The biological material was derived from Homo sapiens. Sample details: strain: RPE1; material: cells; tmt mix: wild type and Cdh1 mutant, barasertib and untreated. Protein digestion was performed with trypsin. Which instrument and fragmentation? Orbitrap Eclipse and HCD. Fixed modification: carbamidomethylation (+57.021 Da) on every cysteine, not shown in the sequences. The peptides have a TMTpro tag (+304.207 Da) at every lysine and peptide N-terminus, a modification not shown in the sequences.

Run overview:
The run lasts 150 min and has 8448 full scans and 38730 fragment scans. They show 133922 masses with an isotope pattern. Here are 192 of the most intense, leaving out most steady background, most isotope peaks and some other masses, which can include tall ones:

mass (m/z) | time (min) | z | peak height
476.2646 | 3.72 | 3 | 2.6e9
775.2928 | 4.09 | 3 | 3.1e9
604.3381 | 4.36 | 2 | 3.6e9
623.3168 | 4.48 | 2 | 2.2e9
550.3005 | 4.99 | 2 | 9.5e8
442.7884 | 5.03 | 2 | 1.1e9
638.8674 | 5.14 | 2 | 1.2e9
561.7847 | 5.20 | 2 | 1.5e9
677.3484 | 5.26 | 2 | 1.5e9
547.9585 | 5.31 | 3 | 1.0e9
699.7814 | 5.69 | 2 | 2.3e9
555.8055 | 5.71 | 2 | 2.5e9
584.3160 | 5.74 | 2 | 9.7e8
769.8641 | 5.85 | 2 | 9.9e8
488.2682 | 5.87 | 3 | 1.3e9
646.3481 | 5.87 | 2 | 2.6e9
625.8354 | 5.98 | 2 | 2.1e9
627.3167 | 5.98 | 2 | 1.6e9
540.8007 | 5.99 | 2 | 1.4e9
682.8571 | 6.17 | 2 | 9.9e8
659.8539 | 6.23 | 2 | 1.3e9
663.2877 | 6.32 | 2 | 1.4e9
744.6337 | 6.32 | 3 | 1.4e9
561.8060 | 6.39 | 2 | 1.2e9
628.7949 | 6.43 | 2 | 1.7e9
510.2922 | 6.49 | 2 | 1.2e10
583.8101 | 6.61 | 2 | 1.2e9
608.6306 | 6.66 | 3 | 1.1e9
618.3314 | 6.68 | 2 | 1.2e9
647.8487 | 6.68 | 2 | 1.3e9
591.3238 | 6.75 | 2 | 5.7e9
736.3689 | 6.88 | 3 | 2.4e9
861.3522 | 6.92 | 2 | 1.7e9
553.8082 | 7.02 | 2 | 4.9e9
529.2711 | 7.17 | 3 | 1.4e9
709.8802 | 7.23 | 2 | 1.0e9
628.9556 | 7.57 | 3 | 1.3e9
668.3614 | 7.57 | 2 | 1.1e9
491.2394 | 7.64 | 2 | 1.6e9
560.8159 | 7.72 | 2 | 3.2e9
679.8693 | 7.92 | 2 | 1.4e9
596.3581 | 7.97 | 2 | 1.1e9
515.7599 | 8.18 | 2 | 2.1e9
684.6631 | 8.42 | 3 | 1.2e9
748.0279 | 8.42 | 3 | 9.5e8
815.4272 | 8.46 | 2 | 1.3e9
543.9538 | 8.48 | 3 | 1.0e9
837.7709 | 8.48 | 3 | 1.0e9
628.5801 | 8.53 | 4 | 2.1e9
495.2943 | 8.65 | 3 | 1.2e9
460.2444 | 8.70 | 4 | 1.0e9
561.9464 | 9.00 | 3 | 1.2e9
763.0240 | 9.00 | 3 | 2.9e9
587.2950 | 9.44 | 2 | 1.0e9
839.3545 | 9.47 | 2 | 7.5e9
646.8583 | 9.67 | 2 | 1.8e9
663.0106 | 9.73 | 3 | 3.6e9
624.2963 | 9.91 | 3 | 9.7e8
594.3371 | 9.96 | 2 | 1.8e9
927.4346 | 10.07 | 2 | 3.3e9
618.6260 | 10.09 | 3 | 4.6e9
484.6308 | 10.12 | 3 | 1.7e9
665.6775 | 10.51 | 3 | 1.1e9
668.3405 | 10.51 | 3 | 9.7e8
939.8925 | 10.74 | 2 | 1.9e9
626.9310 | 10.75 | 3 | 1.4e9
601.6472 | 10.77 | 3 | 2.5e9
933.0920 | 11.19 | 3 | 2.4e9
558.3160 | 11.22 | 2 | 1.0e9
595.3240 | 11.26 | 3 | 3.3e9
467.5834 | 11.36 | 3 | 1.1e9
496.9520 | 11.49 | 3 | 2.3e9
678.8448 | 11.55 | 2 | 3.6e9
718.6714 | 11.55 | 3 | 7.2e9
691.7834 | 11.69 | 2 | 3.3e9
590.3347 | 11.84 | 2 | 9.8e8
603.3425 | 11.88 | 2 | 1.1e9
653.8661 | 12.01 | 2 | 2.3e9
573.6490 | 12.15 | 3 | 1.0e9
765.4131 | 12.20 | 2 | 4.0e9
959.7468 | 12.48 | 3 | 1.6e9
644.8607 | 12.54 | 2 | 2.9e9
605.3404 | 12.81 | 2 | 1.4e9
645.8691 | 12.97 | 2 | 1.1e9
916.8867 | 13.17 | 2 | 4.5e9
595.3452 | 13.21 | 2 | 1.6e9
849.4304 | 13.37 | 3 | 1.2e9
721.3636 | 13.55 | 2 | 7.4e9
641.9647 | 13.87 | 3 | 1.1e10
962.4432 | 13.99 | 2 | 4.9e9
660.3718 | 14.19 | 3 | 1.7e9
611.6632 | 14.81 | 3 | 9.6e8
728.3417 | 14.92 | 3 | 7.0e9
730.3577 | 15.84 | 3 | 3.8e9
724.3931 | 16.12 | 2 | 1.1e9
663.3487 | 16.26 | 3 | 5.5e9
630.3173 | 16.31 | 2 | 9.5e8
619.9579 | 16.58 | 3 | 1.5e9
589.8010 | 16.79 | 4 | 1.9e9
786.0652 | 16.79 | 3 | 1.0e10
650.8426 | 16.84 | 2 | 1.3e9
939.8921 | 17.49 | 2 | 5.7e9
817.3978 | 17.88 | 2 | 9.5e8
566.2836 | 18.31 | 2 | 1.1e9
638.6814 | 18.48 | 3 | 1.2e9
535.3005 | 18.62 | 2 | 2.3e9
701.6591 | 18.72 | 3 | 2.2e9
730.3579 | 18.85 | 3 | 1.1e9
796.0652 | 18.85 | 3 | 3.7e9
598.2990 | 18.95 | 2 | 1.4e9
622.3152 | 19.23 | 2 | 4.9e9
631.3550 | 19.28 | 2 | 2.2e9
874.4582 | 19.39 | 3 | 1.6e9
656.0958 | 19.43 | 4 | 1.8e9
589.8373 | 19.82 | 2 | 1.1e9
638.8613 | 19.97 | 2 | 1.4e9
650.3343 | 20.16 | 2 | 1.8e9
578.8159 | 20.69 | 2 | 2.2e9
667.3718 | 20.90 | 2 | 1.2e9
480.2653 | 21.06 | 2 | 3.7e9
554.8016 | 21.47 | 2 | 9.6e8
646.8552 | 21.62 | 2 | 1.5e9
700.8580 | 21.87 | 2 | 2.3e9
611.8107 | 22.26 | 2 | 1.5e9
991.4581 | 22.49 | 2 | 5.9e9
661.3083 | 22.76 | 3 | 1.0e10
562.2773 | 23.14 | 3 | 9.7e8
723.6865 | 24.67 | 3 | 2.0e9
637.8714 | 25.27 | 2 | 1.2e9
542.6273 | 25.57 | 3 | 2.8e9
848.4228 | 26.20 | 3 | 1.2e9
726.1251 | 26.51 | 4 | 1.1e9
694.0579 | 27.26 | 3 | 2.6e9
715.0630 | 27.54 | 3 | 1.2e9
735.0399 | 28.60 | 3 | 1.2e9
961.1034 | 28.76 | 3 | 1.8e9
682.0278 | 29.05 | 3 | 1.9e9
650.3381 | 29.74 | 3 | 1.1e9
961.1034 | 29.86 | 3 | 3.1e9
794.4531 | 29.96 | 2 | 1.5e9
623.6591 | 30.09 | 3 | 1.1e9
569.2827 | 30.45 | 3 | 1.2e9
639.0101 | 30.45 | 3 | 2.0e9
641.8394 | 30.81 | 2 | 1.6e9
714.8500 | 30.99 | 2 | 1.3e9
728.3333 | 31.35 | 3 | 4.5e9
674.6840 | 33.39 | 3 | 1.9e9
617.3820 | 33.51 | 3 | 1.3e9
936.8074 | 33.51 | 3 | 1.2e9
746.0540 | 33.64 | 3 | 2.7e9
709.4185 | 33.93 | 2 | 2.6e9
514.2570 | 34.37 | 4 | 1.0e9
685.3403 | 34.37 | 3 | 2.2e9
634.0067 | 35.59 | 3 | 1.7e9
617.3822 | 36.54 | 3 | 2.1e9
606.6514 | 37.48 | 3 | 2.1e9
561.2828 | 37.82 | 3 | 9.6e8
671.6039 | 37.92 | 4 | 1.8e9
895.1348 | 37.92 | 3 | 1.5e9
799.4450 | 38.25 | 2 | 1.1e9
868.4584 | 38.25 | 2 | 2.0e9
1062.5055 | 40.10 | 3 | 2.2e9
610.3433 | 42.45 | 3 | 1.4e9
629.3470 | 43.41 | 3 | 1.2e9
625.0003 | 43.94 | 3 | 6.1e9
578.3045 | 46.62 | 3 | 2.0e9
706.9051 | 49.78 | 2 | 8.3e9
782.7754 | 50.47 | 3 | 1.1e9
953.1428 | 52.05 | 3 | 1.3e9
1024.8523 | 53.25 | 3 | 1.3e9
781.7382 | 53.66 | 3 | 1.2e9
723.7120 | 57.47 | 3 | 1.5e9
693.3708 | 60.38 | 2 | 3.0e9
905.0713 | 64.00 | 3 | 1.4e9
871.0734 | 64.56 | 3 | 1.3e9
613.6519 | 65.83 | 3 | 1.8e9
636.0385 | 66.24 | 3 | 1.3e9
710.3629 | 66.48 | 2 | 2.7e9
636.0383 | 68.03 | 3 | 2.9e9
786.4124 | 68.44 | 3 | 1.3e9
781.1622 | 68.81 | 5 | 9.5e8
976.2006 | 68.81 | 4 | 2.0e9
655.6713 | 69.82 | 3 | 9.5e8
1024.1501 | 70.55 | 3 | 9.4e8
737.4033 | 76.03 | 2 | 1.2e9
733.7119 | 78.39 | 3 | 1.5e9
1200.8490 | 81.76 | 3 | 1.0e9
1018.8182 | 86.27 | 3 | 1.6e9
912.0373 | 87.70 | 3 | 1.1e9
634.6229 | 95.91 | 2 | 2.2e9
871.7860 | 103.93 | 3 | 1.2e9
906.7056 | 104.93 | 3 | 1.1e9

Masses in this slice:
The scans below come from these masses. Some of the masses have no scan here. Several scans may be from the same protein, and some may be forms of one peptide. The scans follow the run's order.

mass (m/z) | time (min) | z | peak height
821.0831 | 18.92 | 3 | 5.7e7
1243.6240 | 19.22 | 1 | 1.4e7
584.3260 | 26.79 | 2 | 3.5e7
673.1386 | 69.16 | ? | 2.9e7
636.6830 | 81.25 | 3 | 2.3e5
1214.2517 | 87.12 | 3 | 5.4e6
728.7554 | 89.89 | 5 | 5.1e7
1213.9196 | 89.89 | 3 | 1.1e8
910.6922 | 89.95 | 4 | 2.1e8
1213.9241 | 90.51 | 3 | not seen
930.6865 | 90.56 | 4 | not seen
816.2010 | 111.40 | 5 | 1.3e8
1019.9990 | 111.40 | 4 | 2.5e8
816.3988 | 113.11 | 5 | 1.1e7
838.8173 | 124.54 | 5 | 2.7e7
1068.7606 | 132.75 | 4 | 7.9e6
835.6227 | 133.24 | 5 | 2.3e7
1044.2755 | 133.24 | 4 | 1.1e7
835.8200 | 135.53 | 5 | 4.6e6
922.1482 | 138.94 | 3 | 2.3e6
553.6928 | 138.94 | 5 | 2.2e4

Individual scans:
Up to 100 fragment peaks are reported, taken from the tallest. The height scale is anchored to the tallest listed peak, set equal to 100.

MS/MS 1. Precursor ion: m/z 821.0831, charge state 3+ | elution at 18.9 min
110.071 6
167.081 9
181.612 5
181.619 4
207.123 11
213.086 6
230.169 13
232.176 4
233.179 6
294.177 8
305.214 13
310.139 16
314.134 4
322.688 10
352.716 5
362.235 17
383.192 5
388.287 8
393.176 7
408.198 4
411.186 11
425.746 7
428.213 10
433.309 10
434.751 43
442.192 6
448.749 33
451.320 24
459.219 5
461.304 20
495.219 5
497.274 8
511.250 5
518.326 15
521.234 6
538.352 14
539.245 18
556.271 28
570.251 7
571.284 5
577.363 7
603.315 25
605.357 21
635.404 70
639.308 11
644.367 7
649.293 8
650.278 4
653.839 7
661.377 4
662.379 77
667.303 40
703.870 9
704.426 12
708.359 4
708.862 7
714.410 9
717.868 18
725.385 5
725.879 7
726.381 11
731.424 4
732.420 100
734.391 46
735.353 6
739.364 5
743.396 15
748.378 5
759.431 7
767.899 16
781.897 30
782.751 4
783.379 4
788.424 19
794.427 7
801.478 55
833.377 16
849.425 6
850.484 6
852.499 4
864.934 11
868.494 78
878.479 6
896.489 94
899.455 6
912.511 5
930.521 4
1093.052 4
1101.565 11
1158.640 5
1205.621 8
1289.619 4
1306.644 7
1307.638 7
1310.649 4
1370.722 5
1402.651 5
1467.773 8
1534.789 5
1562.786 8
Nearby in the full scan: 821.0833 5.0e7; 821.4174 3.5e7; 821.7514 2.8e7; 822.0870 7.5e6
Assigned peaks: 110.071 is H immonium, 213.086 is int. PD, 305.214 is intact tag, 310.139 is int. PPD, 314.134 is int. PDT, 352.716 is y4-H3PO4++, 362.235 is b1, 411.186 is int. PPDT, 433.309 is a2, 442.192 is int. PDTQ, 448.749 is b7++, 451.320 is y1, 461.304 is b2, 497.274 is b8++, 518.326 is b3, 538.352 is y2, 539.245 is int. PPDTQ, 570.251 is int. PDTQQ, 577.363 is a4, 603.315 is b10++, 605.357 is b4, 635.404 is y3, 644.367 is b5-H2O, 653.839 is b11++, 662.379 is b5, 667.303 is int. PPDTQQ, 704.426 is y4-H3PO4, 708.862 is b12-H2O++, 717.868 is b12++, 734.391 is y11-H3PO4++, 759.431 is b6, 781.897 is b13++, 783.379 is y11++, 788.424 is parent-H3PO4+++, 801.478 is y5-H3PO4, 864.934 is b15-H3PO4++, 868.494 is a7, 878.479 is b7-H2O, 896.489 is b7, 899.455 is y5, 1158.640 is y8-H3PO4, 1205.621 is b10, 1370.722 is y10-H3PO4, 1467.773 is y11-H3PO4, 1534.789 is a13, 1562.786 is b13
Match: GVGSGPHPPDTQQPS(ph)PSK (prob. 99%)
From: Tensin-3 (TNS3, Q68CZ2)

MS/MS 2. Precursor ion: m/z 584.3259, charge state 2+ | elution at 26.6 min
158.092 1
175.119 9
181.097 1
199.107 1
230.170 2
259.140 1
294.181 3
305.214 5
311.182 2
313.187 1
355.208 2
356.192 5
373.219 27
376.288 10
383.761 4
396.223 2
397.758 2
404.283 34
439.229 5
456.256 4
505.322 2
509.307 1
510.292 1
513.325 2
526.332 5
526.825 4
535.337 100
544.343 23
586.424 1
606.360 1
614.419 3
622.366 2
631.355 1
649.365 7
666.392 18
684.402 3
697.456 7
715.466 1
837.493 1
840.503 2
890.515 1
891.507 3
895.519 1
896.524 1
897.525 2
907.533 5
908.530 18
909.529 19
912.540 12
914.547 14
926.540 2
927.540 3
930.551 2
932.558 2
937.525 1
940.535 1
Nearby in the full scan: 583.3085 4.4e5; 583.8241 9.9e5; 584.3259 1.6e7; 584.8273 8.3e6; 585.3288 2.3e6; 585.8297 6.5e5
Assigned peaks: 158.092 is y1-NH3, 175.119 is y1, 181.097 is int. PT-H2O, 199.107 is int. PT, 259.140 is y2-NH3, 305.214 is intact tag, 355.208 is y3-H2O, 356.192 is y3-NH3, 373.219 is y3, 376.288 is a1, 404.283 is b1, 456.256 is y4-H3PO4, 535.337 is parent-H3PO4++, 586.424 is a3, 614.419 is b3, 666.392 is y6-H3PO4, 697.456 is b4-H3PO4
Match: VPLT(ph)PTR (prob. 95%)
From: Tensin-3 (TNS3, Q68CZ2)

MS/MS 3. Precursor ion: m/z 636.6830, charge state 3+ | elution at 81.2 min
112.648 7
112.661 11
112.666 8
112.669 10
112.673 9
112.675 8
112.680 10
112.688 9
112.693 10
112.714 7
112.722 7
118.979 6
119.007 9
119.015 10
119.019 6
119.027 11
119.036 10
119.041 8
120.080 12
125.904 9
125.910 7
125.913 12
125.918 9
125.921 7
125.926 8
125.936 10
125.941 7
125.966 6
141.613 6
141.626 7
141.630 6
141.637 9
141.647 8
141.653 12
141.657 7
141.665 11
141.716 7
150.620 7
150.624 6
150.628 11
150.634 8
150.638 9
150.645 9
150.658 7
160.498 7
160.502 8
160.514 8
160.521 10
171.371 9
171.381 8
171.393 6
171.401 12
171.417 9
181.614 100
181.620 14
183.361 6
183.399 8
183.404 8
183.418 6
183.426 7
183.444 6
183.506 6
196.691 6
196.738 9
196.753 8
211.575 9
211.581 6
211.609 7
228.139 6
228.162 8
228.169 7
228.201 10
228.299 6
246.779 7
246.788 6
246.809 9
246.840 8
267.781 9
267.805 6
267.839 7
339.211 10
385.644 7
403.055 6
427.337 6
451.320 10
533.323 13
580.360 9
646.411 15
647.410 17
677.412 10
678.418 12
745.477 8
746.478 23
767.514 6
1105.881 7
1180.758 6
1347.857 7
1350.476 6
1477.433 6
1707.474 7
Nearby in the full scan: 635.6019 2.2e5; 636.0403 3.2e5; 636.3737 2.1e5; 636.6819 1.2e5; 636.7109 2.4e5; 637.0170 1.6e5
Assigned peaks: 120.080 is F immonium, 339.211 is y3++, 451.320 is y1, 533.323 is b2, 580.360 is y2, 646.411 is b3, 677.412 is y3, 745.477 is b4
Match: VELVFSAT(ph)PEK (prob. 55%); else VELVFS(ph)ATPEK (prob. 35%)
The peaks do not settle the modification site.
From: Tensin-3 (TNS3, Q68CZ2)

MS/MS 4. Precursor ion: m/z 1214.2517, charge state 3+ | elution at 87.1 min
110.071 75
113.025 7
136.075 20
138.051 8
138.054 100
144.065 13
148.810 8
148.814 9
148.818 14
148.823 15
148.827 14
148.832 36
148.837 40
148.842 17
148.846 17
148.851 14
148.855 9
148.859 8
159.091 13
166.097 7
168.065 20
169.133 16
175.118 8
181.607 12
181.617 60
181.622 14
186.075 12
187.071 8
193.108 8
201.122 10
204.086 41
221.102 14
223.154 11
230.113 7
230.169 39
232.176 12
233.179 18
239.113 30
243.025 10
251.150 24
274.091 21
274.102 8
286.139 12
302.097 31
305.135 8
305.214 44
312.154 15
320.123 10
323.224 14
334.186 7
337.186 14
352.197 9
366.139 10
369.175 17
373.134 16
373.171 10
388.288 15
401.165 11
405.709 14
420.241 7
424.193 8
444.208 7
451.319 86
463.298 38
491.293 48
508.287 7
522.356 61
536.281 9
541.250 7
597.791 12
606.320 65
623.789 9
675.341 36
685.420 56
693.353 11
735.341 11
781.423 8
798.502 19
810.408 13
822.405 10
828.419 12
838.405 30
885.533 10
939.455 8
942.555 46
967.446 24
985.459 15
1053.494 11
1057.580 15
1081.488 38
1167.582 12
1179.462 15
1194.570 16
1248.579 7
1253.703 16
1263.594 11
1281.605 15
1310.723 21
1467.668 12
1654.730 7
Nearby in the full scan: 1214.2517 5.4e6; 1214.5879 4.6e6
Assigned peaks: 110.071 is H immonium, 136.075 is Y immonium, 159.091 is W immonium, 274.102 is int. SAD, 286.139 is int. GEV, 302.097 is int. DGE, 305.214 is intact tag, 312.154 is int. PVD, 334.186 is int. LHT-H2O, 352.197 is int. LHT, 369.175 is int. GPVD, 373.134 is int. ADGE, 373.171 is int. DGSL, 401.165 is int. DGEV, 424.193 is int. HTQG, 444.208 is int. ENLS, 451.319 is y1, 463.298 is a1, 491.293 is b1, 522.356 is y2, 606.320 is b2, 675.341 is b3-H3PO4, 685.420 is y3, 798.502 is y4, 838.405 is b4-H3PO4, 885.533 is y5, 942.555 is y6, 967.446 is b5-H3PO4, 1057.580 is y7, 1081.488 is b6-H3PO4, 1179.462 is b6, 1194.570 is b7-H3PO4, 1253.703 is y9, 1281.605 is b8-H3PO4, 1310.723 is y10, 1467.668 is b10-H3PO4
Match: WDS(ph)YENLSADGEVLHTQGPVDGSLYAK with an M+1 precursor (prob. 99%)
From: Tensin-3 (TNS3, Q68CZ2)

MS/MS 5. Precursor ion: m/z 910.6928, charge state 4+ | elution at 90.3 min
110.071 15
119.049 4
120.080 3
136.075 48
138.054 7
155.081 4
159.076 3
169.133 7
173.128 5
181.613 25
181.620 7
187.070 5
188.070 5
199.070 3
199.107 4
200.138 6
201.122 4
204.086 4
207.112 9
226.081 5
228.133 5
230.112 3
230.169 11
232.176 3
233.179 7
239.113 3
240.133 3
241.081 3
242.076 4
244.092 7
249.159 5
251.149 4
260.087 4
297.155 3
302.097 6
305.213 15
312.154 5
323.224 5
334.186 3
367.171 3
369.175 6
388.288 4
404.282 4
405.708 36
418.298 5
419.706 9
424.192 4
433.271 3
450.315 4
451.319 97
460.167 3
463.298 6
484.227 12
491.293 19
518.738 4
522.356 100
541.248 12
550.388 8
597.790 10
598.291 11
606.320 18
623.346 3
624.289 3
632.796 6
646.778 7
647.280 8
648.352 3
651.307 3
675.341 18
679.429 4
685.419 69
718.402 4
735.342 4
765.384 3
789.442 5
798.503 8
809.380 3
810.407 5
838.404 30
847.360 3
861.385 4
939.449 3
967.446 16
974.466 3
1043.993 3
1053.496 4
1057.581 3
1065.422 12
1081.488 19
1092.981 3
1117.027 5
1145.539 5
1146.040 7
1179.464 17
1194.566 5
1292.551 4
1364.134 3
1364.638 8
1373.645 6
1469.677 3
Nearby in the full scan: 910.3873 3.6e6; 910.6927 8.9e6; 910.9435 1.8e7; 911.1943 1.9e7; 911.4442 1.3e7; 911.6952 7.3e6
Assigned peaks: 110.071 is H immonium, 136.075 is Y immonium, 155.081 is int. GP, 159.076 is int. SA, 173.128 is int. LS-CO, 187.070 is int. AD, 200.138 is int. NL-CO, 201.122 is int. LS, 226.081 is int. EN-H2O, 228.133 is int. NL, 230.112 is int. TQ, 239.113 is int. HT, 242.076 is int. DGS-H2O, 244.092 is int. EN, 251.149 is int. LH, 260.087 is int. DGS, 302.097 is int. DGE, 305.213 is intact tag, 312.154 is int. PVD, 367.171 is int. HTQ, 369.175 is int. GPVD, 424.192 is int. HTQG, 451.319 is y1, 463.298 is a1, 491.293 is b1, 522.356 is y2, 606.320 is b2, 675.341 is b3-H3PO4, 685.419 is y3, 798.503 is y4, 838.404 is b4-H3PO4, 967.446 is b5-H3PO4, 1057.581 is y7, 1065.422 is b5, 1081.488 is b6-H3PO4, 1092.981 is b16-NH3++, 1179.464 is b6, 1194.566 is b7-H3PO4, 1292.551 is b7
Match: WDS(ph)YENLSADGEVLHTQGPVDGSLYAK (prob. 90%)
From: Tensin-3 (TNS3, Q68CZ2)

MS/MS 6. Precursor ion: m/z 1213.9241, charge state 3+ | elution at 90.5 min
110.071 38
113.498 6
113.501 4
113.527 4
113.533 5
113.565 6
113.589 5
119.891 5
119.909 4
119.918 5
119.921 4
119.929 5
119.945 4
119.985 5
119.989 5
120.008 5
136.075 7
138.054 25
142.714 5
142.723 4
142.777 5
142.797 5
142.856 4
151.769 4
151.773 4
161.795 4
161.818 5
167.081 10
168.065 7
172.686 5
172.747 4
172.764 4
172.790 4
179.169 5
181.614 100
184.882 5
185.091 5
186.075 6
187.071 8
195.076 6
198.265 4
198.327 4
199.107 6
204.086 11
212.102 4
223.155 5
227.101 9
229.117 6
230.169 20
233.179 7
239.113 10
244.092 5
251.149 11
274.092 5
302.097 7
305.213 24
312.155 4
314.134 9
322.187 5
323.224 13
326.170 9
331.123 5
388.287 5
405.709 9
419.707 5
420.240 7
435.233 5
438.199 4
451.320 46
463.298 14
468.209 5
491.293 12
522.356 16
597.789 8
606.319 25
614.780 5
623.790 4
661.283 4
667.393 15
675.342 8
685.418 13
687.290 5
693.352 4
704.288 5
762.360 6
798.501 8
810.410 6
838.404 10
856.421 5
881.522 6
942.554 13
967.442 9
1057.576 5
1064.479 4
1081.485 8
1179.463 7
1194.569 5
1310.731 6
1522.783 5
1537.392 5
Same neutral mass as scan 5, at another charge and at about the same time. Recurring here: scan 5's b1, b2, b6, y1, y2, y3, y4 and y7.
Assigned peaks: 110.071 is H immonium, 136.075 is Y immonium, 244.092 is int. ADG, 302.097 is int. DGE, 305.213 is intact tag, 312.155 is int. PVD, 331.123 is int. SADG, 451.320 is y1, 463.298 is a1, 491.293 is b1, 522.356 is y2, 606.319 is b2, 675.342 is b3-H3PO4, 685.418 is y3, 798.501 is y4, 838.404 is b4-H3PO4, 942.554 is y6, 967.442 is b5-H3PO4, 1057.576 is y7, 1081.485 is b6-H3PO4, 1179.463 is b6, 1194.569 is b7-H3PO4, 1310.731 is y10
Match: WDS(ph)YENLSADGEVLHTQGPVDGSLYAK (prob. 99%)
From: Tensin-3 (TNS3, Q68CZ2)

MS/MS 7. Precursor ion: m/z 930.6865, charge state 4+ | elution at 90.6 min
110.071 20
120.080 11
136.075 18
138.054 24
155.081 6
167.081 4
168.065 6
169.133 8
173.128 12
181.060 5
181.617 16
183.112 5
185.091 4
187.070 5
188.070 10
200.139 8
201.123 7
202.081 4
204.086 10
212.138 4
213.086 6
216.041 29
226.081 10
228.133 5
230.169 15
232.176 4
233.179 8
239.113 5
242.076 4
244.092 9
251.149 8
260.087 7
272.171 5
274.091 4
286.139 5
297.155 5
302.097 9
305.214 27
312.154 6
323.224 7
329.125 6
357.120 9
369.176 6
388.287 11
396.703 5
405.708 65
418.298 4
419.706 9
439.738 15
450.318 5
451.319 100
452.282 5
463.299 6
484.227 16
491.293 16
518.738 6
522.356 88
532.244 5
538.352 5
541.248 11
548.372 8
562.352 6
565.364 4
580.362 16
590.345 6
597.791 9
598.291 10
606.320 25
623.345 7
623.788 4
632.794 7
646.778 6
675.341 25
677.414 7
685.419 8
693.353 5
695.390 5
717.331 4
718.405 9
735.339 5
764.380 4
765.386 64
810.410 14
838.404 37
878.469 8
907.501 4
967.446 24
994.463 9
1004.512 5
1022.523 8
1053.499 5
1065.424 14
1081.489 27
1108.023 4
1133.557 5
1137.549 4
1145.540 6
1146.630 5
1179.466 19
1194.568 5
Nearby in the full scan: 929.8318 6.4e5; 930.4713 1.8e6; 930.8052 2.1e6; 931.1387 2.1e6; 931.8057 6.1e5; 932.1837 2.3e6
Compared with scan 6, this peptide measures about 79.97 Da heavier. Recurring here: scan 6's b1, b2, b6, y1 and y2. Moved by the same mass: that scan's y3 to 765.386, y4 to 878.469, y6 to 1022.523, y7 to 1137.549.
Assigned peaks: 110.071 is H immonium, 136.075 is Y immonium, 155.081 is int. GP, 173.128 is int. LS-CO, 183.112 is int. LS-H2O, 187.070 is int. AD, 200.139 is int. NL-CO, 201.123 is int. LS, 216.041 is Y(ph) immonium, 226.081 is int. EN-H2O, 228.133 is int. NL, 239.113 is int. HT, 242.076 is int. DGS-H2O, 244.092 is int. EN, 251.149 is int. LH, 260.087 is int. DGS, 286.139 is int. GEV, 302.097 is int. DGE, 305.214 is intact tag, 312.154 is int. PVD, 329.125 is int. LY(ph)-CO, 357.120 is int. LY(ph), 369.176 is int. GPVD, 439.738 is y4++, 451.319 is y1, 463.299 is a1, 491.293 is b1, 522.356 is y2, 606.320 is b2, 675.341 is b3-H3PO4, 765.386 is y3, 810.410 is y12++, 838.404 is b4-H3PO4, 878.469 is y4, 967.446 is b5-H3PO4, 1004.512 is y6-H2O, 1022.523 is y6, 1065.424 is b5, 1081.489 is b6-H3PO4, 1137.549 is y7, 1179.466 is b6, 1194.568 is b7-H3PO4
Match: WDS(ph)YENLSADGEVLHTQGPVDGSLY(ph)AK (prob. 99%)
From: Tensin-3 (TNS3, Q68CZ2)

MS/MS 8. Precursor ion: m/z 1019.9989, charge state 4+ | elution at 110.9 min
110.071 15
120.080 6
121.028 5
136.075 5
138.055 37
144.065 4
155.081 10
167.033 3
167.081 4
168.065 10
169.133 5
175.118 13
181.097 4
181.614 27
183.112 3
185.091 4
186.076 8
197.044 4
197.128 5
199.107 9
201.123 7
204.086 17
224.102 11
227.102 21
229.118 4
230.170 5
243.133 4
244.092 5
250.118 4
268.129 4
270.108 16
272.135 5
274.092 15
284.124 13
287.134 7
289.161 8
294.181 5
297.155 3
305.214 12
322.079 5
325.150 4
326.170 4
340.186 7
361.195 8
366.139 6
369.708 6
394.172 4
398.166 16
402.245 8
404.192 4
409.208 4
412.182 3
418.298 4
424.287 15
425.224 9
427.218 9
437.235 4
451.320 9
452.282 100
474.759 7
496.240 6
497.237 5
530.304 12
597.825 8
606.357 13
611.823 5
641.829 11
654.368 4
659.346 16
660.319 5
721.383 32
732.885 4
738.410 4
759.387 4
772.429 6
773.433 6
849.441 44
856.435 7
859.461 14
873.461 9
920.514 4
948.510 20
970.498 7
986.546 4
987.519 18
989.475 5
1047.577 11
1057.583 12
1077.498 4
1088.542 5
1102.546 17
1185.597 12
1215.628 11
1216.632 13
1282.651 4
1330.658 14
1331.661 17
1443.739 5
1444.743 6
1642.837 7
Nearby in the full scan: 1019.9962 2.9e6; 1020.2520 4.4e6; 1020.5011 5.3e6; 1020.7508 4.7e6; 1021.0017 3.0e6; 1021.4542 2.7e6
Assigned peaks: 120.080 is F immonium, 155.081 is int. PG, 167.081 is int. SP-H2O, 175.118 is y1, 181.097 is int. PT-H2O, 183.112 is int. LS-H2O, 185.091 is int. SP, 199.107 is int. PT, 201.123 is int. LS, 227.102 is int. PE, 229.118 is int. LD, 243.133 is int. EL, 244.092 is int. DQ, 270.108 is int. PGD, 272.135 is y2-NH3, 284.124 is int. GPE, 289.161 is y2, 305.214 is intact tag, 322.079 is int. GPS(ph), 340.186 is int. PEL, 398.166 is int. PGDQ, 402.245 is y3, 424.287 is a1, 427.218 is int. PELS, 452.282 is b1, 497.237 is int. PGDQV, 530.304 is y4, 606.357 is b3, 659.346 is y5, 721.383 is b4, 772.429 is y6, 849.441 is b5, 859.461 is y7, 920.514 is a6, 948.510 is b6, 970.498 is y8-NH3, 987.519 is y8, 1047.577 is b7, 1102.546 is y9, 1215.628 is y10, 1216.632 is y10 isotope, 1330.658 is y11, 1331.661 is y11 isotope
Match: FPGDQVVNGAGPELSTGPS(ph)PGSPTLDIDQSIEQLNR (prob. 40%); else FPGDQVVNGAGPELSTGPSPGS(ph)PTLDIDQSIEQLNR (prob. 40%); else FPGDQVVNGAGPELS(ph)TGPSPGSPTLDIDQSIEQLNR (prob. 10%); else FPGDQVVNGAGPELST(ph)GPSPGSPTLDIDQSIEQLNR (prob. 5%)
The peaks do not settle the modification site.
From: Tensin-3 (TNS3, Q68CZ2)

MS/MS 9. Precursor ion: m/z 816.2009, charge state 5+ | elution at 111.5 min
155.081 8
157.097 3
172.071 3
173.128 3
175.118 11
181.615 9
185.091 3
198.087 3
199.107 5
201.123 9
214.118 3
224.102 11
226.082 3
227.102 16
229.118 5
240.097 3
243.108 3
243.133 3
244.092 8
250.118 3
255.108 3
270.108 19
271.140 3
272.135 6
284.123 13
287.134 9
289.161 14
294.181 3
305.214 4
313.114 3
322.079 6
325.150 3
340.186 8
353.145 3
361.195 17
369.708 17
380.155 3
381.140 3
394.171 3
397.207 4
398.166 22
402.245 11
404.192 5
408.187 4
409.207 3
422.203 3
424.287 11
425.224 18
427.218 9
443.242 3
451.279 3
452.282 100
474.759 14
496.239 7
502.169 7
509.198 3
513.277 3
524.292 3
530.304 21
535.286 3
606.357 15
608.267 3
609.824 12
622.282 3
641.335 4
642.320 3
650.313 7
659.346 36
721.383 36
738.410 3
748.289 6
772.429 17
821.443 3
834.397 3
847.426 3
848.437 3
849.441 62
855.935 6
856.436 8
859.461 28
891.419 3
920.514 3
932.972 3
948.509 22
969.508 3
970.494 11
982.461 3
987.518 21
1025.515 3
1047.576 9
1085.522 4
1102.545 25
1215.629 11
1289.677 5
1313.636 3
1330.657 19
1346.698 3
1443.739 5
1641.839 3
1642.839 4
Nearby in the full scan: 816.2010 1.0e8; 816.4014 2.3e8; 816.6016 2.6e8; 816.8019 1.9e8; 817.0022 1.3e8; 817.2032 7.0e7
Assigned peaks: 155.081 is int. PG, 157.097 is int. PS-CO, 172.071 is int. NG, 173.128 is int. LS-CO, 175.118 is y1, 185.091 is int. PS, 199.107 is int. PT, 201.123 is int. LS, 214.118 is int. VN, 227.102 is int. PE, 229.118 is int. LD, 243.108 is int. NGA, 243.133 is int. EL, 244.092 is int. DQ, 270.108 is int. PGD, 271.140 is int. VNG, 272.135 is y2-NH3, 284.123 is int. GPE, 289.161 is y2, 305.214 is intact tag, 322.079 is int. PGS(ph), 340.186 is int. PEL, 397.207 is int. GPEL, 398.166 is int. PGDQ, 402.245 is y3, 424.287 is a1, 427.218 is int. PELS, 452.282 is b1, 513.277 is y4-NH3, 530.304 is y4, 606.357 is b3, 641.335 is y5-H2O, 642.320 is y5-NH3, 659.346 is y5, 721.383 is b4, 772.429 is y6, 821.443 is a5, 849.441 is b5, 855.935 is y15-H3PO4++, 856.436 is y15-H3PO4++ isotope, 859.461 is y7, 920.514 is a6, 932.972 is y17-H3PO4++, 948.509 is b6, 969.508 is y8-H2O, 970.494 is y8-NH3, 987.518 is y8, 1047.576 is b7, 1085.522 is y9-NH3, 1102.545 is y9, 1215.629 is y10, 1289.677 is b10, 1313.636 is y11-NH3, 1330.657 is y11, 1346.698 is b11, 1443.739 is b12, 1641.839 is y14, 1642.839 is y14 isotope
Match: FPGDQVVNGAGPELSTGPSPGS(ph)PTLDIDQSIEQLNR (prob. 90%)
From: Tensin-3 (TNS3, Q68CZ2)

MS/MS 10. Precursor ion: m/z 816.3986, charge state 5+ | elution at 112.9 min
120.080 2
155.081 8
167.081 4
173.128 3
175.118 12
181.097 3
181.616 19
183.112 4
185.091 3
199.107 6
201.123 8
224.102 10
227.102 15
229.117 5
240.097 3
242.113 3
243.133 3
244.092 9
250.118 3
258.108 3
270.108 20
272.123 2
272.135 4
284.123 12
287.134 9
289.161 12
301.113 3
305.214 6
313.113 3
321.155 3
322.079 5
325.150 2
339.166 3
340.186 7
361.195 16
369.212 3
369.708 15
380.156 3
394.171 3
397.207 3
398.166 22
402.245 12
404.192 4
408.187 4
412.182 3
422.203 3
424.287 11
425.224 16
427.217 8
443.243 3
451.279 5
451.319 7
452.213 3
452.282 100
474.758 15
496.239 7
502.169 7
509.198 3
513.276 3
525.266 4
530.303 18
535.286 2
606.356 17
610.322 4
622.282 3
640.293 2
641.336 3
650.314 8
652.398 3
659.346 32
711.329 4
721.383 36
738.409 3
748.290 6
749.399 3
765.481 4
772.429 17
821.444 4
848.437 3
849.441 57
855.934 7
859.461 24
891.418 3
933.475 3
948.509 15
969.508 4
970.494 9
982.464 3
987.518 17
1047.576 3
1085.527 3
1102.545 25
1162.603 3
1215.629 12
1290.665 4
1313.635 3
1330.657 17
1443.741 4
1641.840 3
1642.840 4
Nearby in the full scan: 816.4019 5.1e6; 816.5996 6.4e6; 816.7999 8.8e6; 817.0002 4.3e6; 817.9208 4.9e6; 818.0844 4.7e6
Relative to scan 9, the neutral mass is about 0.99 Da heavier. Shared peaks include scan 9's y5, y6, y7, y8, y9, y10, y11 and y14. Shifted by that mass: that scan's b10 to 1290.665.
Assigned peaks: 120.080 is F immonium, 155.081 is int. PG, 167.081 is int. PS-H2O, 173.128 is int. LS-CO, 175.118 is y1, 181.097 is int. PT-H2O, 183.112 is int. LS-H2O, 185.091 is int. PS, 199.107 is int. PT, 201.123 is int. LS, 224.102 is int. GPS-H2O, 227.102 is int. PE, 229.117 is int. LD, 240.097 is int. EQ-H2O, 242.113 is int. GPS, 243.133 is int. EL, 244.092 is int. DQ, 258.108 is int. EQ, 270.108 is int. PGD, 272.123 is int. VN(deam)G, 272.135 is y2-NH3, 284.123 is int. GPE, 289.161 is y2, 301.113 is int. GDQ, 305.214 is intact tag, 322.079 is int. PGS(ph), 339.166 is int. GPSP, 340.186 is int. PEL, 397.207 is int. GPEL, 398.166 is int. PGDQ, 402.245 is y3, 424.287 is a1, 427.217 is int. PELS, 452.282 is b1, 513.276 is y4-NH3, 530.303 is y4, 606.356 is b3, 641.336 is y5-H2O, 659.346 is y5, 721.383 is b4, 772.429 is y6, 821.444 is a5, 849.441 is b5, 855.934 is y15-H3PO4++, 859.461 is y7, 948.509 is b6, 969.508 is y8-H2O, 970.494 is y8-NH3, 987.518 is y8, 1047.576 is b7, 1085.527 is y9-NH3, 1102.545 is y9, 1162.603 is b8, 1215.629 is y10, 1290.665 is b10, 1313.635 is y11-NH3, 1330.657 is y11, 1443.741 is y12, 1641.840 is y14, 1642.840 is y14 isotope
Match: FPGDQVVN(deam)GAGPELSTGPSPGS(ph)PTLDIDQSIEQLNR (prob. 90%)
From: Tensin-3 (TNS3, Q68CZ2)

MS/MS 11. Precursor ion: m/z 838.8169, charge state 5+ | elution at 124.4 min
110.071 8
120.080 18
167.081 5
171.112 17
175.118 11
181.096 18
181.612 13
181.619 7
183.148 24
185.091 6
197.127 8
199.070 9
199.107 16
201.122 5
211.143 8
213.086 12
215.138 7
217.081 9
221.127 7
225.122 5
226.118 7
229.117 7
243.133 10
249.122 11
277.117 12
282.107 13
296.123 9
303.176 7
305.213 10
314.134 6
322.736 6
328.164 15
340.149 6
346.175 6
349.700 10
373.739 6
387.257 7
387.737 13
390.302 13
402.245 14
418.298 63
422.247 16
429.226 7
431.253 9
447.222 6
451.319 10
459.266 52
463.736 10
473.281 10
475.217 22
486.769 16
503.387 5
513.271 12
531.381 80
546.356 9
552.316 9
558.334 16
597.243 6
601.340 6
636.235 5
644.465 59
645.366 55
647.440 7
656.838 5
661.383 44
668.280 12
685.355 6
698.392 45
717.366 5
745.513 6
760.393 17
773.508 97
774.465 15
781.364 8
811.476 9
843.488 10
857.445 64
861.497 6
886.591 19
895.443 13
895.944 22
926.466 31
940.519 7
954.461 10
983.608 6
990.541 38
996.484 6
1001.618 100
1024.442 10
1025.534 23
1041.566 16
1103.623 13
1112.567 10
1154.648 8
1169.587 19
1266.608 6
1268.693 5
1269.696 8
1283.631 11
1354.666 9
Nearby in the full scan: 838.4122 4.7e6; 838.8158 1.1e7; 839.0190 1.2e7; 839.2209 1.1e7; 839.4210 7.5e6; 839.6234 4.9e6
Assigned peaks: 110.071 is H immonium, 120.080 is F immonium, 171.112 is int. LG, 175.118 is y1, 181.096 is int. PT-H2O, 183.148 is int. PI-CO, 185.091 is int. DP-CO, 199.107 is int. PT, 201.122 is int. LD-CO, 211.143 is int. PI, 213.086 is int. DP, 215.138 is int. LE-CO, 221.127 is int. TF-CO, 225.122 is int. LE-H2O, 229.117 is int. LD, 243.133 is int. LE, 249.122 is int. TF, 277.117 is int. FE, 296.123 is int. DPT-H2O, 305.213 is intact tag, 314.134 is int. DPT, 328.164 is int. PTF-H2O, 346.175 is int. PTF, 390.302 is a1, 402.245 is y4, 418.298 is b1, 429.226 is y9++, 459.266 is y5, 463.736 is y10-H3PO4++, 475.217 is int. PTFE, 503.387 is a2, 513.271 is y11-H3PO4++, 531.381 is b2, 558.334 is y6, 597.243 is int. PTHM(ox)N, 644.465 is b3, 645.366 is y7, 668.280 is int. PTHM(ox)NA, 685.355 is int. PTFEPI, 745.513 is a4, 760.393 is y8, 773.508 is b4, 857.445 is y9, 886.591 is b5, 926.466 is y10-H3PO4, 983.608 is b6-H2O, 1001.618 is b6, 1024.442 is y10, 1025.534 is y11-H3PO4, 1112.567 is y12-H3PO4, 1169.587 is y13-H3PO4, 1283.631 is y14-H3PO4, 1354.666 is y15-H3PO4
Match: LILELDPTFEPIPTHM(ox)NALGSQANGSVS(ph)PDSVGGGLR (prob. 90%)
From: Tensin-3 (TNS3, Q68CZ2)

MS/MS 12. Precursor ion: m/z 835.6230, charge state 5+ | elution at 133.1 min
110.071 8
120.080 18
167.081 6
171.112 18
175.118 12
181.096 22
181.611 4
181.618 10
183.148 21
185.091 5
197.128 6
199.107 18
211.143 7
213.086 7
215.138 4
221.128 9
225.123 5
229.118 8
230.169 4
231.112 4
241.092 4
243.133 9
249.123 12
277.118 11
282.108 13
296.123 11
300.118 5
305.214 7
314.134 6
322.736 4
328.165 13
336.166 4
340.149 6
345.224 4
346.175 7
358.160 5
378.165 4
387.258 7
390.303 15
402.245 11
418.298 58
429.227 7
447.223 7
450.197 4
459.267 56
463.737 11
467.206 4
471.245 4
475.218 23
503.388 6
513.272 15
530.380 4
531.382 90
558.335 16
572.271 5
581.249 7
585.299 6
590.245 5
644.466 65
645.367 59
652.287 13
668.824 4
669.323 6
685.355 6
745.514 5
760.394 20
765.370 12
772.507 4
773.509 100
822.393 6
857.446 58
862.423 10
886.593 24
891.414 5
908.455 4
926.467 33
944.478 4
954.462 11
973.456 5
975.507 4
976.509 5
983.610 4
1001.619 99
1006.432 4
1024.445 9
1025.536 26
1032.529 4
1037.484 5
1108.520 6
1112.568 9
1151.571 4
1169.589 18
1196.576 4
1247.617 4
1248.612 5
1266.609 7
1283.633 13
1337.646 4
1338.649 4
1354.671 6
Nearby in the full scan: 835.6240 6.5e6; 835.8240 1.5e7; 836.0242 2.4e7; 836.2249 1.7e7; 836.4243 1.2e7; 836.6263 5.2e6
Relative to scan 11, this peptide measures about 15.97 Da lighter. The peaks in common include that scan's y4, y5, y6, y7, y8, y9, y9++ and y10.
Assigned peaks: 110.071 is H immonium, 120.080 is F immonium, 171.112 is int. LG, 175.118 is y1, 181.096 is int. PT-H2O, 183.148 is int. PI-CO, 185.091 is int. DP-CO, 199.107 is int. PT, 211.143 is int. PI, 213.086 is int. DP, 215.138 is int. LE-CO, 221.128 is int. TF-CO, 225.123 is int. LE-H2O, 229.118 is int. LD, 231.112 is int. TF-H2O, 243.133 is int. LE, 249.123 is int. TF, 277.118 is int. FE, 282.108 is int. PDS-H2O, 296.123 is int. DPT-H2O, 300.118 is int. PDS, 305.214 is intact tag, 314.134 is int. DPT, 328.165 is int. PTF-H2O, 336.166 is int. PTH, 340.149 is int. ELD-H2O, 345.224 is y3, 346.175 is int. PTF, 358.160 is int. ELD, 378.165 is int. TFE, 390.303 is a1, 402.245 is y4, 418.298 is b1, 429.227 is y9++, 459.267 is y5, 463.737 is y10-H3PO4++, 467.206 is int. PTHM, 471.245 is int. LELD, 475.218 is int. PTFE, 503.388 is a2, 513.272 is y11-H3PO4++, 531.382 is b2, 558.335 is y6, 572.271 is int. PTFEP, 581.249 is int. PTHMN, 585.299 is y13-H3PO4++, 644.466 is b3, 645.367 is y7, 652.287 is int. PTHMNA, 685.355 is int. PTFEPI, 745.514 is a4, 760.394 is y8, 773.509 is b4, 857.446 is y9, 886.593 is b5, 926.467 is y10-H3PO4, 983.610 is b6-H2O, 1001.619 is b6, 1006.432 is y10-H2O, 1024.445 is y10, 1025.536 is y11-H3PO4, 1112.568 is y12-H3PO4, 1169.589 is y13-H3PO4, 1283.633 is y14-H3PO4, 1354.671 is y15-H3PO4
Match: LILELDPTFEPIPTHMNALGSQANGSVS(ph)PDSVGGGLR (prob. 99%)
From: Tensin-3 (TNS3, Q68CZ2)

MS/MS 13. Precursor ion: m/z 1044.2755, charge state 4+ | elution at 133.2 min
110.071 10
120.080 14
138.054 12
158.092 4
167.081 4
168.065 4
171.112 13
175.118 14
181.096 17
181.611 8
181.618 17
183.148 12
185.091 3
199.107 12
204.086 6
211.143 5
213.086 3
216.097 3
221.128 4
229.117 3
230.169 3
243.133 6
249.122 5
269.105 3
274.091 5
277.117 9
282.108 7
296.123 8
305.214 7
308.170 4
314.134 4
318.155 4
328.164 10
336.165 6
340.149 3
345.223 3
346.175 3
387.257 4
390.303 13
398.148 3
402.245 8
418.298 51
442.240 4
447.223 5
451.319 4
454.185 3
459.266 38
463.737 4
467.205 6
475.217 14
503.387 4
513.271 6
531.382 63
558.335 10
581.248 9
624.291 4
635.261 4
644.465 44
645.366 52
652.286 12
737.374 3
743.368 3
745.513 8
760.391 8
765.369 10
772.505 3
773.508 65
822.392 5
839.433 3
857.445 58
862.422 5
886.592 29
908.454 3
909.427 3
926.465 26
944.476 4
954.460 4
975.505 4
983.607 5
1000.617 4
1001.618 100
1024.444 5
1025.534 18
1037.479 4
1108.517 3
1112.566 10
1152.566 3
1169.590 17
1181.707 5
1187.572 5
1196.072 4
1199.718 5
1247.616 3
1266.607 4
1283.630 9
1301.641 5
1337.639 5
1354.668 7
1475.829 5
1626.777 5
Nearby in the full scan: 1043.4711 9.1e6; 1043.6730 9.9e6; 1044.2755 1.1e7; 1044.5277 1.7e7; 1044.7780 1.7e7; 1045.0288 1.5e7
The same neutral mass as scan 12, at another charge and at about the same time. The peaks in common include scan 12's y3, y4, y5, y6, y7, y8, y9 and y10.
Assigned peaks: 110.071 is H immonium, 120.080 is F immonium, 158.092 is y1-NH3, 171.112 is int. LG, 175.118 is y1, 181.096 is int. PT-H2O, 183.148 is int. PI-CO, 185.091 is int. DP-CO, 199.107 is int. PT, 211.143 is int. PI, 213.086 is int. DP, 216.097 is int. SQ, 221.128 is int. TF-CO, 229.117 is int. LD, 243.133 is int. LE, 249.122 is int. TF, 269.105 is int. HM, 277.117 is int. FE, 296.123 is int. DPT-H2O, 305.214 is intact tag, 314.134 is int. DPT, 318.155 is int. PTH-H2O, 328.164 is int. PTF-H2O, 336.165 is int. PTH, 345.223 is y3, 346.175 is int. PTF, 390.303 is a1, 402.245 is y4, 418.298 is b1, 442.240 is y5-NH3, 454.185 is int. HMNA, 459.266 is y5, 463.737 is y10-H3PO4++, 467.205 is int. PTHM, 475.217 is int. PTFE, 503.387 is a2, 513.271 is y11-H3PO4++, 531.382 is b2, 558.335 is y6, 581.248 is int. PTHMN, 644.465 is b3, 645.366 is y7, 652.286 is int. PTHMNA, 743.368 is y8-NH3, 745.513 is a4, 760.391 is y8, 773.508 is b4, 839.433 is y9-H2O, 857.445 is y9, 886.592 is b5, 926.465 is y10-H3PO4, 983.607 is b6-H2O, 1001.618 is b6, 1024.444 is y10, 1025.534 is y11-H3PO4, 1112.566 is y12-H3PO4, 1169.590 is y13-H3PO4, 1181.707 is b8-H2O, 1196.072 is y25-H3PO4++, 1199.718 is b8, 1283.630 is y14-H3PO4, 1354.668 is y15-H3PO4, 1475.829 is b10, 1626.777 is y18-H3PO4
Match: LILELDPTFEPIPTHMNALGSQANGSVS(ph)PDSVGGGLR (prob. 99%)
From: Tensin-3 (TNS3, Q68CZ2)

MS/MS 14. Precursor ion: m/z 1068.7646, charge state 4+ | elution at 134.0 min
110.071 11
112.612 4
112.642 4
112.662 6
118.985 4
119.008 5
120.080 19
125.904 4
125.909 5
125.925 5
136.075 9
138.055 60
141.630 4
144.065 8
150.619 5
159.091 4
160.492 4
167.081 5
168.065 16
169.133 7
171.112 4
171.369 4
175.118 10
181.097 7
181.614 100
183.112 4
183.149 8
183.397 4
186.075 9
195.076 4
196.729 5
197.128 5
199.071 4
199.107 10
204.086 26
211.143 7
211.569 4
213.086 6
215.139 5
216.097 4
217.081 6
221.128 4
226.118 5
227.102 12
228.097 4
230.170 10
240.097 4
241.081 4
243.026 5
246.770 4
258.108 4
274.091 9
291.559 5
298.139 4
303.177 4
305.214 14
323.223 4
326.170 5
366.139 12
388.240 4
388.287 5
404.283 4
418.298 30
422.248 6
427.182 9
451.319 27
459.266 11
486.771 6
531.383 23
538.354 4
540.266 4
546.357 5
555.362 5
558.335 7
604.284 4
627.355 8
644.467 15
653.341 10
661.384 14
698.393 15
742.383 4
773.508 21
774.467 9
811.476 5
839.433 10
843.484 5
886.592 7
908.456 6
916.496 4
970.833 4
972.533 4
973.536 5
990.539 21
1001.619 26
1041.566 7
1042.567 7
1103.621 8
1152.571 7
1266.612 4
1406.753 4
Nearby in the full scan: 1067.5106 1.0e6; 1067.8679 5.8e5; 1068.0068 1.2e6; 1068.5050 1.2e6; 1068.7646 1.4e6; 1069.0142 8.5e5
Assigned peaks: 110.071 is H immonium, 120.080 is F immonium, 175.118 is y1, 305.214 is intact tag, 326.170 is int. LDP, 418.298 is b1, 459.266 is y5, 531.383 is b2, 558.335 is y6, 627.355 is y7-H3PO4, 644.467 is b3, 742.383 is y8-H3PO4, 773.508 is b4, 839.433 is y9-H3PO4, 886.592 is b5, 1001.619 is b6
Match: LILELDPTFEPIPTHM(ox)NALGSQANGSVS(ph)PDS(ph)VGGGLR with an M+2 precursor (prob. 65%); else LILELDPTFEPIPTHM(ox)NALGSQANGS(ph)VSPDS(ph)VGGGLR with an M+2 precursor (prob. 10%); else LILELDPTFEPIPTHM(ox)NALGS(ph)QANGSVSPDS(ph)VGGGLR with an M+2 precursor (prob. 5%); else another sequence or form (prob. 20%)
The peaks do not settle the modification site.
From: Tensin-3 (TNS3, Q68CZ2)

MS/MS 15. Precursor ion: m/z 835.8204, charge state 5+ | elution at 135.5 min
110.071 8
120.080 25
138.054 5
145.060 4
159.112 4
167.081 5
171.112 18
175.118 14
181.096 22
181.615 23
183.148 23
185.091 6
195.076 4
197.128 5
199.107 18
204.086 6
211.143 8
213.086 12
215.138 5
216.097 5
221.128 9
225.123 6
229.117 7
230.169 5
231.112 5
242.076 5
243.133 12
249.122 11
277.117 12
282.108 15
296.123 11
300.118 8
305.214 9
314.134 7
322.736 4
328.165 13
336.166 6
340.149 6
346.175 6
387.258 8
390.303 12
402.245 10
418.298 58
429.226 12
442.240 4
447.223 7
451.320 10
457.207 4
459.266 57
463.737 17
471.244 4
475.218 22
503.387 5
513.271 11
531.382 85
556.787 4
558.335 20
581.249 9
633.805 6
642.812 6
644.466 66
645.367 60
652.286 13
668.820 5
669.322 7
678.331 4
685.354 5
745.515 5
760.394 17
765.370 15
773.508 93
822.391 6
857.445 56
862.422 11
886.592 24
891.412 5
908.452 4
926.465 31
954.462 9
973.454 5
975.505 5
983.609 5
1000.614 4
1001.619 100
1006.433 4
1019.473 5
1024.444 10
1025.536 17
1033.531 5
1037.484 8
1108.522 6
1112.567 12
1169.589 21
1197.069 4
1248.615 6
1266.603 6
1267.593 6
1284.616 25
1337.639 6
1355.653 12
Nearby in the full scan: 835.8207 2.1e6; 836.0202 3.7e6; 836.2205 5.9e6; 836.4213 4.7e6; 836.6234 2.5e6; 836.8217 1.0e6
Compared with scan 12, this peptide measures about 0.99 Da heavier. Shared peaks include that scan's y4, y5, y6, y7, y8, y9, y9++ and y10.
Assigned peaks: 110.071 is H immonium, 120.080 is F immonium, 145.060 is int. GS, 171.112 is int. LG, 175.118 is y1, 181.096 is int. PT-H2O, 183.148 is int. PI-CO, 185.091 is int. DP-CO, 199.107 is int. PT, 211.143 is int. PI, 213.086 is int. DP, 215.138 is int. LE-CO, 216.097 is int. SQ, 221.128 is int. TF-CO, 225.123 is int. LE-H2O, 229.117 is int. LD, 231.112 is int. TF-H2O, 243.133 is int. LE, 249.122 is int. TF, 277.117 is int. FE, 282.108 is int. PDS-H2O, 296.123 is int. DPT-H2O, 300.118 is int. PDS, 305.214 is intact tag, 314.134 is int. DPT, 328.165 is int. PTF-H2O, 336.166 is int. PTH, 346.175 is int. PTF, 390.303 is a1, 402.245 is y4, 418.298 is b1, 429.226 is y9++, 442.240 is y5-NH3, 459.266 is y5, 463.737 is y10-H3PO4++, 471.244 is int. LELD, 475.218 is int. PTFE, 503.387 is a2, 513.271 is y11-H3PO4++, 531.382 is b2, 556.787 is y12-H3PO4++, 558.335 is y6, 581.249 is int. PTHMN, 642.812 is y14-H3PO4++, 644.466 is b3, 645.367 is y7, 652.286 is int. PTHMNA, 678.331 is y15-H3PO4++, 685.354 is int. PTFEPI, 745.515 is a4, 760.394 is y8, 773.508 is b4, 857.445 is y9, 886.592 is b5, 926.465 is y10-H3PO4, 983.609 is b6-H2O, 1001.619 is b6, 1006.433 is y10-H2O, 1024.444 is y10, 1025.536 is y11-H3PO4, 1112.567 is y12-H3PO4, 1169.589 is y13-H3PO4, 1284.616 is y14-H3PO4, 1355.653 is y15-H3PO4
Match: LILELDPTFEPIPTHMNALGSQAN(deam)GSVS(ph)PDSVGGGLR (prob. 90%)
From: Tensin-3 (TNS3, Q68CZ2)

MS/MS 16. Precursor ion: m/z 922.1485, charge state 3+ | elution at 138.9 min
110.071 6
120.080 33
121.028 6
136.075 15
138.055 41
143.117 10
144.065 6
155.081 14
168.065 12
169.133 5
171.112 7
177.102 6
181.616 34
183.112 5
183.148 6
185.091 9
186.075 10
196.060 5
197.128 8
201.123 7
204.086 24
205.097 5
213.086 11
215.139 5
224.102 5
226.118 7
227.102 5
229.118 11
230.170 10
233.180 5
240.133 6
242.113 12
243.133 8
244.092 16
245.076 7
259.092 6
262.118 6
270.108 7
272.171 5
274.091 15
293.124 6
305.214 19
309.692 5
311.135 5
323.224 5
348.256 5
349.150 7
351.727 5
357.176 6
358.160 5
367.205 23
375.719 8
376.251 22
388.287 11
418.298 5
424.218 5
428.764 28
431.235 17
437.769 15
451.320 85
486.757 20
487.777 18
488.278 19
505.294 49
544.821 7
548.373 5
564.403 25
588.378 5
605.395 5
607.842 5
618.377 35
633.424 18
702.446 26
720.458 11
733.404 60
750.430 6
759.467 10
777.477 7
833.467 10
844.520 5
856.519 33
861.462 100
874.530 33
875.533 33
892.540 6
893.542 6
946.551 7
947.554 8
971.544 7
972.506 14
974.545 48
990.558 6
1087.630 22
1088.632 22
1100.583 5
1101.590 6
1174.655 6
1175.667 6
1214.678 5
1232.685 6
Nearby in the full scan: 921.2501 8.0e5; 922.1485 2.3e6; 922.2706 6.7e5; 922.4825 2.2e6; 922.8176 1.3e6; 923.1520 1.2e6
Assigned peaks: 120.080 is F immonium, 143.117 is int. GL-CO, 155.081 is int. PG, 171.112 is int. GL, 177.102 is int. GF-CO, 183.112 is int. LS-H2O, 185.091 is int. DP-CO, 201.123 is int. LS, 205.097 is int. GF, 213.086 is int. DP, 215.139 is int. EL-CO, 224.102 is int. PGS-H2O, 229.118 is int. LD, 242.113 is int. PGS, 243.133 is int. EL, 244.092 is int. DQ, 245.076 is int. ED, 262.118 is int. GFG, 270.108 is int. DPG, 305.214 is intact tag, 348.256 is a1, 349.150 is int. SGFG, 357.176 is int. LDQ, 358.160 is int. ELD, 376.251 is b1, 437.769 is y6-H3PO4++, 451.320 is y1, 486.757 is y6++, 505.294 is b2, 564.403 is y2, 618.377 is b3, 633.424 is y3-H3PO4, 720.458 is y4-H3PO4, 733.404 is b4, 777.477 is y5-H3PO4, 833.467 is a5, 861.462 is b5, 874.530 is y6-H3PO4, 875.533 is y6-H3PO4 isotope, 946.551 is a6, 947.554 is a6 isotope, 972.506 is y6, 974.545 is b6, 1087.630 is b7, 1088.632 is b7 isotope, 1174.655 is b8, 1175.667 is b8 isotope
Match: AELDQLLSGFGLEDPGSS(ph)LK (prob. 90%); else AELDQLLSGFGLEDPGS(ph)SLK (prob. 10%)
The peaks do not settle the modification site.
From: Tensin-3 (TNS3, Q68CZ2)

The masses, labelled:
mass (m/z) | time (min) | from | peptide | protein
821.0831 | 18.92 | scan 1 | GVGSGPHPPDTQQPS(ph)PSK | TNS3
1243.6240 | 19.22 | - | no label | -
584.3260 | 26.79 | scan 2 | VPLT(ph)PTR | TNS3
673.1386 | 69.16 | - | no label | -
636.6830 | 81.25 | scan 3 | VELVFSAT(ph)PEK (site uncertain) | TNS3
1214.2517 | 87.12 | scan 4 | WDS(ph)YENLSADGEVLHTQGPVDGSLYAK with an M+1 precursor | TNS3
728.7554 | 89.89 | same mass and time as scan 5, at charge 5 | WDS(ph)YENLSADGEVLHTQGPVDGSLYAK | TNS3
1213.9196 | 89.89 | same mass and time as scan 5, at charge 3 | WDS(ph)YENLSADGEVLHTQGPVDGSLYAK | TNS3
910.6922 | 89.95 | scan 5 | WDS(ph)YENLSADGEVLHTQGPVDGSLYAK | TNS3
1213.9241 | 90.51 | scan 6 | WDS(ph)YENLSADGEVLHTQGPVDGSLYAK | TNS3
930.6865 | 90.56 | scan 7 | WDS(ph)YENLSADGEVLHTQGPVDGSLY(ph)AK | TNS3
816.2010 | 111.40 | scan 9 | FPGDQVVNGAGPELSTGPSPGS(ph)PTLDIDQSIEQLNR | TNS3
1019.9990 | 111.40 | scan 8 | FPGDQVVNGAGPELSTGPS(ph)PGSPTLDIDQSIEQLNR (site uncertain) | TNS3
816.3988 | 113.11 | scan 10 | FPGDQVVN(deam)GAGPELSTGPSPGS(ph)PTLDIDQSIEQLNR | TNS3
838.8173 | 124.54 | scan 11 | LILELDPTFEPIPTHM(ox)NALGSQANGSVS(ph)PDSVGGGLR | TNS3
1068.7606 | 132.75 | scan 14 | LILELDPTFEPIPTHM(ox)NALGSQANGSVS(ph)PDS(ph)VGGGLR with an M+2 precursor (site uncertain) | TNS3
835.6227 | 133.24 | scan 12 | LILELDPTFEPIPTHMNALGSQANGSVS(ph)PDSVGGGLR | TNS3
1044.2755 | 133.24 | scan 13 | LILELDPTFEPIPTHMNALGSQANGSVS(ph)PDSVGGGLR | TNS3
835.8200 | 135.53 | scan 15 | LILELDPTFEPIPTHMNALGSQAN(deam)GSVS(ph)PDSVGGGLR | TNS3
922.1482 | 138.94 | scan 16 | AELDQLLSGFGLEDPGSS(ph)LK (site uncertain) | TNS3
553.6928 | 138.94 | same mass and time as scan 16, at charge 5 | AELDQLLSGFGLEDPGSS(ph)LK (site uncertain) | TNS3

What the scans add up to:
- Scans 1, 2, 3, 4, 5, 6, 7, 8, 9, 10, 11, 12, 13, 14, 15 and 16: 7 peptides of Tensin-3 (TNS3, Q68CZ2). These scans cover residues 294-304, 330-356, 423-442, 629-635, 646-663 and 669-741 of its 1445 residues.